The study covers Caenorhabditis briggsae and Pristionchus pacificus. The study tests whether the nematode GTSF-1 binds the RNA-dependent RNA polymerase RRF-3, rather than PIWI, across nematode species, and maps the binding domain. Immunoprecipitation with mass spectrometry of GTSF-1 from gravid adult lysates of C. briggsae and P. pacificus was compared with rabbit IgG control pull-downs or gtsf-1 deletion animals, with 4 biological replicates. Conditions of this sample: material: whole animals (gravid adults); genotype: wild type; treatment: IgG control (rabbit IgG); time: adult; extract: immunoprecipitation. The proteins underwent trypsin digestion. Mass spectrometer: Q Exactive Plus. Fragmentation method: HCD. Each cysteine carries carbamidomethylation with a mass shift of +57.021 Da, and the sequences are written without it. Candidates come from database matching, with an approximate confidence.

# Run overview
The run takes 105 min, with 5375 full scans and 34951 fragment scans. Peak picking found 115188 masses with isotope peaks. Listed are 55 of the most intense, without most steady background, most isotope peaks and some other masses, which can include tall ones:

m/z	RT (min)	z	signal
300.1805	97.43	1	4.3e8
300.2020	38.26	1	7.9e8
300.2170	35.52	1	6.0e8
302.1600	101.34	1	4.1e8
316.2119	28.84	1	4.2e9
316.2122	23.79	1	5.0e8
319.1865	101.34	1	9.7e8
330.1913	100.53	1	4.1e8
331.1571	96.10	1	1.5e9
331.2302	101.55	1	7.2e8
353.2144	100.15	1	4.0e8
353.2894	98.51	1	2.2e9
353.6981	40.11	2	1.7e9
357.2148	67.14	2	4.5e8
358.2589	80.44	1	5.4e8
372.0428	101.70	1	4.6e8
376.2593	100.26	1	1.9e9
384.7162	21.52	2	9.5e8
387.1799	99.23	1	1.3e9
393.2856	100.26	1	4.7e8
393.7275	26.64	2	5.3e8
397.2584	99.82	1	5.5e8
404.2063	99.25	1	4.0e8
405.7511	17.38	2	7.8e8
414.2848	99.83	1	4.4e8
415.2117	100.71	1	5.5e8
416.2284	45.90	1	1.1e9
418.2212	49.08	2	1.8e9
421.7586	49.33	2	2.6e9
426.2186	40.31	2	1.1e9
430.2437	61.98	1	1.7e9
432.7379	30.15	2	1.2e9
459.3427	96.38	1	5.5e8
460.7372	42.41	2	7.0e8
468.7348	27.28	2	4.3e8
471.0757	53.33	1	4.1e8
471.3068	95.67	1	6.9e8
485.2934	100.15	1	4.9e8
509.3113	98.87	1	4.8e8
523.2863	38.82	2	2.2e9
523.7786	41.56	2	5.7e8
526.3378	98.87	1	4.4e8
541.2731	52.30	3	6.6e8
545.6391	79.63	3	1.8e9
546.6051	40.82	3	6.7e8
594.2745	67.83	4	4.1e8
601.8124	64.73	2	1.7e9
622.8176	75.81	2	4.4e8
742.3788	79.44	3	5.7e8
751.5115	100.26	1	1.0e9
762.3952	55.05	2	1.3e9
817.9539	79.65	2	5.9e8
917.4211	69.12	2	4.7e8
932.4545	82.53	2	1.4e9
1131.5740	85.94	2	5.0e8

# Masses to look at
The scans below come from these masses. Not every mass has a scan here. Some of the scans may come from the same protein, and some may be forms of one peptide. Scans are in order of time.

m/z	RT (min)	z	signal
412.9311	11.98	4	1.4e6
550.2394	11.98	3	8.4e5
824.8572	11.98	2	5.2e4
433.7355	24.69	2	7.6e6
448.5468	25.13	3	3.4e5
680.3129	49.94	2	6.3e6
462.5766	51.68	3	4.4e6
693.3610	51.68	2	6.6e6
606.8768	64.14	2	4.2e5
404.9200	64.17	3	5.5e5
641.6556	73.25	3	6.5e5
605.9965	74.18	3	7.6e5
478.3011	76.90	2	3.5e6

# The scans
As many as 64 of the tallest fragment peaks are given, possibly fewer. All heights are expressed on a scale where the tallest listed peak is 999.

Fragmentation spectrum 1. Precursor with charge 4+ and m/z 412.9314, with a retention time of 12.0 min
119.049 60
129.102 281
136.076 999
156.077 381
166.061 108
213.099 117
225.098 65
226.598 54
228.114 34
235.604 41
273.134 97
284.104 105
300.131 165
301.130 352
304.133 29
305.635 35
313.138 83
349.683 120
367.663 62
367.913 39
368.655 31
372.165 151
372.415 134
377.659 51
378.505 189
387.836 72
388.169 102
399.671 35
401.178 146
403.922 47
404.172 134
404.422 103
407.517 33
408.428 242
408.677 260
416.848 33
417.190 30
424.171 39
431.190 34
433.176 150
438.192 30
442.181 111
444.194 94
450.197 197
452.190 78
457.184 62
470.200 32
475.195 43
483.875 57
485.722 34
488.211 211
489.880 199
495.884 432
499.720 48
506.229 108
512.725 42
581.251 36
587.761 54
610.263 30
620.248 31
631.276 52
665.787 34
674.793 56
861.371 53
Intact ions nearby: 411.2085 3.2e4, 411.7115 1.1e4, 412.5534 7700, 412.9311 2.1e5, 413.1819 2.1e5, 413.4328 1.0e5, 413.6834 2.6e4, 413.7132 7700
Marked peaks:
  156.077 y1
  213.099 y2
  300.131 y3
  401.178 y4
  488.211 y5
  313.138 y6^2+
  377.659 y7^2+
  442.181 y8^2+
  506.229 y9^2+
  587.761 y10^2+
  631.276 y11^2+
  674.793 y12^2+
  450.197 y12^3+
  495.884 y13^3+
  372.165 y13^4+
  301.130 b2
  475.195 b4
  512.725 b8^2+
  581.251 b9^2+
  387.836 b9^3+
  416.848 b10^3+
  470.200 y5-18
  235.604 y5-18^2+
  304.133 y6-18^2+
  368.655 y7-18^2+
  433.176 y8-18^2+
  665.787 y12-18^2+
  457.184 b4-18
  620.248 b5-18
  273.134 a2
  408.428 p-18^4+
  408.677 p-17^4+
  225.098 int(HS)
  136.076 immonium Y
  372.415 y13^4+ iso1
  388.169 b9^3+ iso1
Call: YHSSYKEEHSTSGH
ID confidence: very high, 99%
From: Fibronectin type-III domain-containing protein (WBGene00107389, A0A8R1UDF7, Pristionchus pacificus)

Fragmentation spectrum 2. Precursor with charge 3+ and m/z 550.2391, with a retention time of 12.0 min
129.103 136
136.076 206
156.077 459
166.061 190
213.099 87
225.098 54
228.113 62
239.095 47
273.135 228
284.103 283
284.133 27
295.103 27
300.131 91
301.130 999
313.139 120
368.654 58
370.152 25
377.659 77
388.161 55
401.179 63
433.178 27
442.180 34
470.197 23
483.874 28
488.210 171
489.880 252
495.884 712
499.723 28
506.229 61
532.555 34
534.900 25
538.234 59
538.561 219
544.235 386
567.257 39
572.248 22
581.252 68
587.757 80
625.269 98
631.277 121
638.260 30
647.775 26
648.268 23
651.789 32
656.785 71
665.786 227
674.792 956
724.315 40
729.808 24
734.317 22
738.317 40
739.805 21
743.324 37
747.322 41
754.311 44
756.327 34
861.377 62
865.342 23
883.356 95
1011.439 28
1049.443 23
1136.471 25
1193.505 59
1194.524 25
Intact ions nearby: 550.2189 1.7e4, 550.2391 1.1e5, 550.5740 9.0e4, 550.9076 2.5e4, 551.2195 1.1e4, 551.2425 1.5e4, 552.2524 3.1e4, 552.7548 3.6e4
The same neutral mass as scan 1, at another charge and at about the same time. Shared peaks include scan 1's y6^2+, y7^2+, y8^2+, y9^2+, y10^2+, y11^2+, y12^2+ and y13^3+.
Marked peaks:
  156.077 y1
  213.099 y2
  300.131 y3
  401.179 y4
  488.210 y5
  625.269 y6
  313.139 y6^2+
  754.311 y7
  377.659 y7^2+
  883.356 y8
  442.180 y8^2+
  506.229 y9^2+
  587.757 y10^2+
  631.277 y11^2+
  674.792 y12^2+
  743.324 y13^2+
  495.884 y13^3+
  301.130 b2
  388.161 b3
  638.260 b5
  581.252 b9^2+
  747.322 b13^2+
  470.197 y5-18
  368.654 y7-18^2+
  865.342 y8-18
  433.178 y8-18^2+
  665.786 y12-18^2+
  734.317 y13-18^2+
  370.152 b3-18
  572.248 b9-18^2+
  738.317 b13-18^2+
  273.135 a2
  544.235 p-18^3+
  225.098 int(HS)
  136.076 immonium Y
Call: YHSSYKEEHSTSGH
ID confidence: very high, 99%
From: Fibronectin type-III domain-containing protein (WBGene00107389, A0A8R1UDF7, Pristionchus pacificus)

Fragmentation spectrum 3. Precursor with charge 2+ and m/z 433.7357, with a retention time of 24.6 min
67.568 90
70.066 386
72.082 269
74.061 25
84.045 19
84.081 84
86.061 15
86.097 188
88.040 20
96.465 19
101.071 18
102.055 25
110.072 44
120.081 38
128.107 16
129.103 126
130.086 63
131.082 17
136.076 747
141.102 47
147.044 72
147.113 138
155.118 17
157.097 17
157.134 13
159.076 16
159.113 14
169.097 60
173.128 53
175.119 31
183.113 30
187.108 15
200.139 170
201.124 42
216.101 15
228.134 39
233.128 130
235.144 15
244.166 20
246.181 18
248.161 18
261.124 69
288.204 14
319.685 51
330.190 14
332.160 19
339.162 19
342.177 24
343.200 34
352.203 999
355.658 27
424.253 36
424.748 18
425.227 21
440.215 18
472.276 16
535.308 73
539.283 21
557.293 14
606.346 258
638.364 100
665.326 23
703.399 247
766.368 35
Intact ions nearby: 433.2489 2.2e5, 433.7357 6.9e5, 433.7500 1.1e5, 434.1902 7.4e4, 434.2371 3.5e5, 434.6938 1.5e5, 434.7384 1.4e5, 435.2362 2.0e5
Marked peaks:
  147.113 y1
  246.181 y2
  535.308 y5
  606.346 y6
  703.399 y7
  352.203 y7^2+
  261.124 b2
  332.160 b3
  129.103 y1-18
  130.086 y1-17
  343.200 y7-18^2+
  233.128 a2
  131.082 int(AS-28)
  141.102 int(PA-28)
  159.076 int(AS)
  169.097 int(PA)
  173.128 int(TV-28)
  183.113 int(TV-18)
  201.124 int(TV)
  557.293 int(PASTTV)
  70.066 immonium P
  72.082 immonium V
  74.061 immonium T
  84.081 immonium K-17
  136.076 immonium Y
Call: YPASTTVK
ID confidence: very high, 98%
From: Fibronectin type-III domain-containing protein (WBGene00107389, A0A8R1UDF7, Pristionchus pacificus)

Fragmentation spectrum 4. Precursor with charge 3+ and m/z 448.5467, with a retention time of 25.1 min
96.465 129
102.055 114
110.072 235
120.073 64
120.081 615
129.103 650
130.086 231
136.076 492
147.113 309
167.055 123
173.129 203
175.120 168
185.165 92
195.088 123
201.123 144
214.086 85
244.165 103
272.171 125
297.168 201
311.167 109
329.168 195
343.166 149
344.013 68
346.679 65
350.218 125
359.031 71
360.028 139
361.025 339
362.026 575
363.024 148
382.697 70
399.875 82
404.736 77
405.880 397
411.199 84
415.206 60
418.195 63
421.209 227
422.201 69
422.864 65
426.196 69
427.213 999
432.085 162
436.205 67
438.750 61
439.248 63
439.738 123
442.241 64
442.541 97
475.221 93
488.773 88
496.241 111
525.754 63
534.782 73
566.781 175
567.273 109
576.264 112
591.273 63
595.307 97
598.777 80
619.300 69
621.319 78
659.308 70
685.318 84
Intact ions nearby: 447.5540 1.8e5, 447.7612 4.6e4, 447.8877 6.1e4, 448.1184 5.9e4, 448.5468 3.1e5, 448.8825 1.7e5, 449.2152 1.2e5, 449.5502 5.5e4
Marked peaks:
  147.113 y1
  496.241 y4
  659.308 y5
  598.777 y9^2+
  685.318 b5
  343.166 b5^2+
  475.221 b7^2+
  525.754 b8^2+
  129.103 y1-18
  130.086 y1-17
  595.307 y5-64
  566.781 y9-64^2+
  427.213 p-64^3+
  442.541 p-18^3+
  110.072 immonium H
  120.081 immonium F
  136.076 immonium Y
Call: FM[Oxidation]RPHYTTM[Oxidation]K
ID confidence: very high, 99%
From: 26S proteasome non-ATPase regulatory subunit 2 (WBGene00098470, A0A2A6CAQ7, Pristionchus pacificus)

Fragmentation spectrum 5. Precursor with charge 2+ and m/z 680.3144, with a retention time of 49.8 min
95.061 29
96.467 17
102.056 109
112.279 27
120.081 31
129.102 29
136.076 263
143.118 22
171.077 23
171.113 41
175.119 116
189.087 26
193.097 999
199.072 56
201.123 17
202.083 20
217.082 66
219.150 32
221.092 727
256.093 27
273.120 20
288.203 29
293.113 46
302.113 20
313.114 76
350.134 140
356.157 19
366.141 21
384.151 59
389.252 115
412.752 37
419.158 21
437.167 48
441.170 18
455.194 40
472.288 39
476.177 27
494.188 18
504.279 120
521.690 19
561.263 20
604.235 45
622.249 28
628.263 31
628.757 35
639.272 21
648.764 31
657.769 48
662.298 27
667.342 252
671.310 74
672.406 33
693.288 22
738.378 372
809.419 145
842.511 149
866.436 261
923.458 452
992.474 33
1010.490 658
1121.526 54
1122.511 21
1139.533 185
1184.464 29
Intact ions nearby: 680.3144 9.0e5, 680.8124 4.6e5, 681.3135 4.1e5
Marked peaks:
  175.119 y1
  288.203 y2
  389.252 y3
  504.279 y4
  667.342 y5
  738.378 y6
  809.419 y7
  866.436 y8
  923.458 y9
  1010.490 y10
  1139.533 y11
  221.092 b2
  350.134 b3
  437.167 b4
  494.188 b5
  622.249 b7
  693.288 b8
  992.474 y10-18
  1121.526 y11-18
  1122.511 y11-17
  561.263 y11-18^2+
  419.158 b4-18
  476.177 b5-18
  604.235 b7-18
  193.097 a2
  671.310 p-18^2+
  189.087 int(ES-28)
  199.072 int(ES-18)
  202.083 int(SGG)
  217.082 int(ES)
  273.120 int(SGGA)
  293.113 int(YE)
  102.056 immonium E
  136.076 immonium Y
Call: GYESGGAAYDTIR
ID confidence: very high, 99%
From: Fibronectin type-III domain-containing protein (WBGene00107389, A0A8R1UDF7, Pristionchus pacificus)

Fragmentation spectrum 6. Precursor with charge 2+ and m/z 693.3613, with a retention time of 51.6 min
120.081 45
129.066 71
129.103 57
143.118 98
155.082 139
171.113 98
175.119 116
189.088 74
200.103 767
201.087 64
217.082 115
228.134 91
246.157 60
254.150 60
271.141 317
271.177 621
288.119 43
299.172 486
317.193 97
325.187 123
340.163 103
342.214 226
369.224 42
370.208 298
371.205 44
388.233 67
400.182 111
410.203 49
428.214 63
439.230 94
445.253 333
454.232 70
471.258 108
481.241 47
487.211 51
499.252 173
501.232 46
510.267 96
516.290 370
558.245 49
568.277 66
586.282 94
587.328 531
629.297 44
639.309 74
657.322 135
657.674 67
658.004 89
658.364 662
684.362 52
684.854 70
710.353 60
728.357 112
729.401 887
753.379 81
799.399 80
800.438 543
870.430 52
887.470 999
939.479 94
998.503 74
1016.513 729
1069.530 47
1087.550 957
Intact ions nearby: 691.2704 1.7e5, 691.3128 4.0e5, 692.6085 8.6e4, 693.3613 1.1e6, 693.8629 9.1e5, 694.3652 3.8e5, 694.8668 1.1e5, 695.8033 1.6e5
Marked peaks:
  175.119 y1
  246.157 y2
  317.193 y3
  388.233 y4
  445.253 y5
  516.290 y6
  587.328 y7
  658.364 y8
  729.401 y9
  800.438 y10
  887.470 y11
  1016.513 y12
  1087.550 y13
  129.066 b2
  200.103 b3
  299.172 b4
  370.208 b5
  499.252 b6
  586.282 b7
  657.322 b8
  728.357 b9
  799.399 b10
  870.430 b11
  1069.530 b14
  371.205 y4-17
  481.241 b6-18
  568.277 b7-18
  639.309 b8-18
  710.353 b9-18
  271.177 a4
  342.214 a5
  471.258 a6
  684.362 p-18^2+
  684.854 p-17^2+
  143.118 int(AV-28)
  171.113 int(AV)
  189.088 int(ES-28)
  201.087 int(AE)
  217.082 int(ES)
  228.134 int(GAV)
  271.141 int(AAAG)
  288.119 int(AES)
Call: AGAVAESAAAAAGAAAR
ID confidence: very high, 99%
From: Fibronectin type-III domain-containing protein (WBGene00107389, A0A8R1UDF7, Pristionchus pacificus)

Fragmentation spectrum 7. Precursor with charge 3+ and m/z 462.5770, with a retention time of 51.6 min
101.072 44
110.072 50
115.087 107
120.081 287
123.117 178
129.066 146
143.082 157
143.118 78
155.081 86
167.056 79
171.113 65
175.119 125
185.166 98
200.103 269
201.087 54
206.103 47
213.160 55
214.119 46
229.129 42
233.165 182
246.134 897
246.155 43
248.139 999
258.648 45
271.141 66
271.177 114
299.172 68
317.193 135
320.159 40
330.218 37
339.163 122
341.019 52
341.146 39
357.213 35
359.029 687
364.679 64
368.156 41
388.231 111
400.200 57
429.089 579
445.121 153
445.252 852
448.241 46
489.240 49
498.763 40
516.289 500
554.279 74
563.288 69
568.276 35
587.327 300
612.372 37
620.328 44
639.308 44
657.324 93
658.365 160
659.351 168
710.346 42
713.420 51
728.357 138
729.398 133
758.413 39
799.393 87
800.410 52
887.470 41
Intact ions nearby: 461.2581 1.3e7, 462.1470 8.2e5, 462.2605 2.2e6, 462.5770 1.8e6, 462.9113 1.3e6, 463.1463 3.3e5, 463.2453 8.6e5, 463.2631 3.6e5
The same neutral mass as scan 6, at another charge and at about the same time. The peaks in common include that scan's y3, y4, y5, y6, y7, y8, y9 and y11.
Marked peaks:
  175.119 y1
  246.155 y2
  317.193 y3
  388.231 y4
  445.252 y5
  516.289 y6
  258.648 y6^2+
  587.327 y7
  658.365 y8
  729.398 y9
  887.470 y11
  129.066 b2
  200.103 b3
  299.172 b4
  657.324 b8
  728.357 b9
  799.393 b10
  229.129 y2-17
  620.328 y15-18^2+
  568.276 b7-18
  639.308 b8-18
  710.346 b9-18
  101.072 a2
  271.177 a4
  214.119 int(AAA)
  271.141 int(AAAG)
Call: AGAVAESAAAAAGAAAR
ID confidence: very high, 99%
From: Fibronectin type-III domain-containing protein (WBGene00107389, A0A8R1UDF7, Pristionchus pacificus)

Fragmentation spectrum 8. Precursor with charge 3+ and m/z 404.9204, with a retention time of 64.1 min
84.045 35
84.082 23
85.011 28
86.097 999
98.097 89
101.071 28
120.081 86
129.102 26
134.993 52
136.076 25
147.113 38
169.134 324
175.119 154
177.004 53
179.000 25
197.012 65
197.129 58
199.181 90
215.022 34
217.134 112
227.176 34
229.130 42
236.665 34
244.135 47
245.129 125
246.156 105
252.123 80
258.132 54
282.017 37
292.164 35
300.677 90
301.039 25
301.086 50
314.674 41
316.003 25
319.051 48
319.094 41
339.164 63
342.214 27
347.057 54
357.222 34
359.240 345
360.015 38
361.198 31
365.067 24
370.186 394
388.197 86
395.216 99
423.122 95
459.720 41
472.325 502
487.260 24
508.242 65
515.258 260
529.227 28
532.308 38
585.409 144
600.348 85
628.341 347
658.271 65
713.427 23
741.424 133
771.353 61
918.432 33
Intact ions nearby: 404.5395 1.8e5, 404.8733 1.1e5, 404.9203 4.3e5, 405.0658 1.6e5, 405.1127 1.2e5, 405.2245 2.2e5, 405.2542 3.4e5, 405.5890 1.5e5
Marked peaks:
  175.119 y1
  246.156 y2
  359.240 y3
  472.325 y4
  236.665 y4^2+
  585.409 y5
  515.258 b4
  258.132 b4^2+
  628.341 b5
  314.674 b5^2+
  741.424 b6
  229.130 y2-17
  342.214 y3-17
  487.260 a4
  600.348 a5
  713.427 a6
  199.181 int(LL-28)
  227.176 int(LL)
  84.045 immonium E-18
  86.097 immonium L/I
  101.071 immonium Q
Call: TREQLLILAR
ID confidence: very high, 99%
From: 26S proteasome non-ATPase regulatory subunit 2 (WBGene00098470, A0A2A6CAQ7, Pristionchus pacificus)

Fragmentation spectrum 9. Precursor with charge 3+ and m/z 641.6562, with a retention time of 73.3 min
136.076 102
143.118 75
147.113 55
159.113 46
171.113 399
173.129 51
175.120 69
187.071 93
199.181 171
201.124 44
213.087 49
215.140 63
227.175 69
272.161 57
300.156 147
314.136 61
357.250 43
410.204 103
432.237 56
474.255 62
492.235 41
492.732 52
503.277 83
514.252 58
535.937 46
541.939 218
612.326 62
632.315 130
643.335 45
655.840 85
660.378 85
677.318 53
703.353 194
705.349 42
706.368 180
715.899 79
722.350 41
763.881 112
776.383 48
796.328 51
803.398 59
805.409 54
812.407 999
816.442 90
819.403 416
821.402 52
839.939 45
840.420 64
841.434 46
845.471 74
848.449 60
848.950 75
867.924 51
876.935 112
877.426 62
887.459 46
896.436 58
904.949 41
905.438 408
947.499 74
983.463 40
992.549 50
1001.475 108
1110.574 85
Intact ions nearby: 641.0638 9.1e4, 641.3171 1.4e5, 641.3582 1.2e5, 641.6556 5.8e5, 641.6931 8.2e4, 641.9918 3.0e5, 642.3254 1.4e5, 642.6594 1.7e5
Marked peaks:
  175.120 y1
  722.350 y6
  819.403 y7
  410.204 y7^2+
  947.499 y8
  474.255 y8^2+
  612.326 y10^2+
  655.840 y11^2+
  706.368 y12^2+
  763.881 y13^2+
  812.407 y14^2+
  541.939 y14^3+
  876.935 y15^2+
  905.438 y16^2+
  171.113 b2
  300.156 b3
  803.398 y14-18^2+
  867.924 y15-18^2+
  896.436 y16-18^2+
  143.118 a2
  272.161 a3
  173.129 int(SL-28)
  187.071 int(GE)
  201.124 int(SL)
  213.087 int(PD)
  314.136 int(PDT)
  514.252 int(PDTSL)
  677.318 int(PDTSLY)
  136.076 immonium Y
Call: LGEPDTSLYKPSLESMR
ID confidence: very high, 99%
From: 26S proteasome non-ATPase regulatory subunit 2 (WBGene00098470, A0A2A6CAQ7, Pristionchus pacificus)

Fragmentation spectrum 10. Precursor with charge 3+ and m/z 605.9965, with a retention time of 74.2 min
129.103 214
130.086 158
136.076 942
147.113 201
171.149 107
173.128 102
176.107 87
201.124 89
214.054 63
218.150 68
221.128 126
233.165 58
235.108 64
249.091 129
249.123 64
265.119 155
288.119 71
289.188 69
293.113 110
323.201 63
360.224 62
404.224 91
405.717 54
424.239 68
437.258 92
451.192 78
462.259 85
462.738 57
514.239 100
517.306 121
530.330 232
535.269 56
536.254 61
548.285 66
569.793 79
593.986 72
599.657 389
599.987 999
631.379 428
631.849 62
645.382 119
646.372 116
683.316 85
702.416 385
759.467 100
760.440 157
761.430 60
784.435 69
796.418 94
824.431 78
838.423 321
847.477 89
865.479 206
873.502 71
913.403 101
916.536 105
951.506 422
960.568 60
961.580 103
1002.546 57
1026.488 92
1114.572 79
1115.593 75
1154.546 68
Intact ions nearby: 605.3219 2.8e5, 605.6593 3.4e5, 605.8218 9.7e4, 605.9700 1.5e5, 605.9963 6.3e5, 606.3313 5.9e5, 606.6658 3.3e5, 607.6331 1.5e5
Marked peaks:
  147.113 y1
  218.150 y2
  289.188 y3
  360.224 y4
  530.330 y6
  631.379 y7
  702.416 y8
  865.479 y9
  784.435 y17^2+
  249.123 b2
  514.239 b5
  838.423 b9
  951.506 b10
  1114.572 b11
  129.103 y1-18
  130.086 y1-17
  201.124 y2-17
  424.239 y9-18^2+
  221.128 a2
  235.108 int(YA)
  136.076 immonium Y
Call: FTAGHPVGALYATGLAAAK
ID confidence: very high, 99%
From: Thioredoxin domain-containing protein (WBGene00305982, A0A8R1V853, Pristionchus pacificus)

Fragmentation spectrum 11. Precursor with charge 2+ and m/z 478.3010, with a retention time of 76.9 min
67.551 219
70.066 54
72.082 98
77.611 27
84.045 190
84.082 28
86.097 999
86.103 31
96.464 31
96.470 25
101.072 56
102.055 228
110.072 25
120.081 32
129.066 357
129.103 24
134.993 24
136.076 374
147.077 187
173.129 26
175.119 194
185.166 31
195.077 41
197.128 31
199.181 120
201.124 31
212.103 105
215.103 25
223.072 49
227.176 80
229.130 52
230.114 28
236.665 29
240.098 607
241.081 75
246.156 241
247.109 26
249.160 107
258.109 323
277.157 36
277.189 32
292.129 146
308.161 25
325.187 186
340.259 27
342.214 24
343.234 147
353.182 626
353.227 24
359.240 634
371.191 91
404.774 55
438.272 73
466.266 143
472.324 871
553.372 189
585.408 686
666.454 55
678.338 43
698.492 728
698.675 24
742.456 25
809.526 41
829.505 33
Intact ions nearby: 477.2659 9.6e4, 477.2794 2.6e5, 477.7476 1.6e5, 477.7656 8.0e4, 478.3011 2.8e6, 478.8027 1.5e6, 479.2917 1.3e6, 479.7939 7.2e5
Against scan 8, the neutral mass is about 257.15 Da lighter. The peaks in common include scan 8's y1, y2, y3, y4, y4^2+ and y5. Moved by the same mass: that scan's b4 to 258.109 (b2 here), b5 to 371.191 (b3 here).
Marked peaks:
  175.119 y1
  246.156 y2
  359.240 y3
  472.324 y4
  236.665 y4^2+
  585.408 y5
  698.492 y6
  258.109 b2
  371.191 b3
  229.130 y2-17
  342.214 y3-17
  809.526 y7-17
  240.098 b2-18
  241.081 b2-17
  353.182 b3-18
  466.266 b4-18
  102.055 a1
  230.114 a2
  199.181 int(LL-28)
  227.176 int(LL)
  340.259 int(LLI)
  84.045 immonium E-18
  86.097 immonium L/I
  101.072 immonium Q
Call: EQLLILAR
ID confidence: very high, 99%
From: 26S proteasome non-ATPase regulatory subunit 2 (WBGene00098470, A0A2A6CAQ7, Pristionchus pacificus)
Likely also present: GAYLPLPVK/2 at m/z 479.29, with b2 129.066, b3 292.129, y3 343.234, y5 553.372, y6 666.454

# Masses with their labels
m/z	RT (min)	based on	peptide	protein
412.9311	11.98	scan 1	YHSSYKEEHSTSGH	Fibronectin type-III domain-containing protein (A0A8R1UDF7)
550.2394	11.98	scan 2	YHSSYKEEHSTSGH	Fibronectin type-III domain-containing protein (A0A8R1UDF7)
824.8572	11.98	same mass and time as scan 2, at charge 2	YHSSYKEEHSTSGH	Fibronectin type-III domain-containing protein (A0A8R1UDF7)
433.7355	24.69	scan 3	YPASTTVK	Fibronectin type-III domain-containing protein (A0A8R1UDF7)
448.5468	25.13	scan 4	FM[Oxidation]RPHYTTM[Oxidation]K	26S proteasome non-ATPase regulatory subunit 2 (A0A2A6CAQ7)
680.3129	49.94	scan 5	GYESGGAAYDTIR	Fibronectin type-III domain-containing protein (A0A8R1UDF7)
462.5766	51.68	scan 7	AGAVAESAAAAAGAAAR	Fibronectin type-III domain-containing protein (A0A8R1UDF7)
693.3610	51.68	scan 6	AGAVAESAAAAAGAAAR	Fibronectin type-III domain-containing protein (A0A8R1UDF7)
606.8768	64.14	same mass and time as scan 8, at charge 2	TREQLLILAR	26S proteasome non-ATPase regulatory subunit 2 (A0A2A6CAQ7)
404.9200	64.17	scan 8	TREQLLILAR	26S proteasome non-ATPase regulatory subunit 2 (A0A2A6CAQ7)
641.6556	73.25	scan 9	LGEPDTSLYKPSLESMR	26S proteasome non-ATPase regulatory subunit 2 (A0A2A6CAQ7)
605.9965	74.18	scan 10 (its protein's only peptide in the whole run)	FTAGHPVGALYATGLAAAK	Thioredoxin domain-containing protein (A0A8R1V853) (rests on one peptide)
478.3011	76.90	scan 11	EQLLILAR	26S proteasome non-ATPase regulatory subunit 2 (A0A2A6CAQ7)

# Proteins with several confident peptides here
- Scans 1, 2, 3, 5, 6 and 7: 4 peptides of Fibronectin type-III domain-containing protein (WBGene00107389, A0A8R1UDF7, Pristionchus pacificus). These scans cover residues 4190-4202, 4249-4273 and 4339-4352 of its 4352 residues.
- Scans 4, 8, 9 and 11: 4 peptides of 26S proteasome non-ATPase regulatory subunit 2 (WBGene00098470, A0A2A6CAQ7, Pristionchus pacificus). These scans cover residues 45-61, 80-89 and 165-174 of its 958 residues.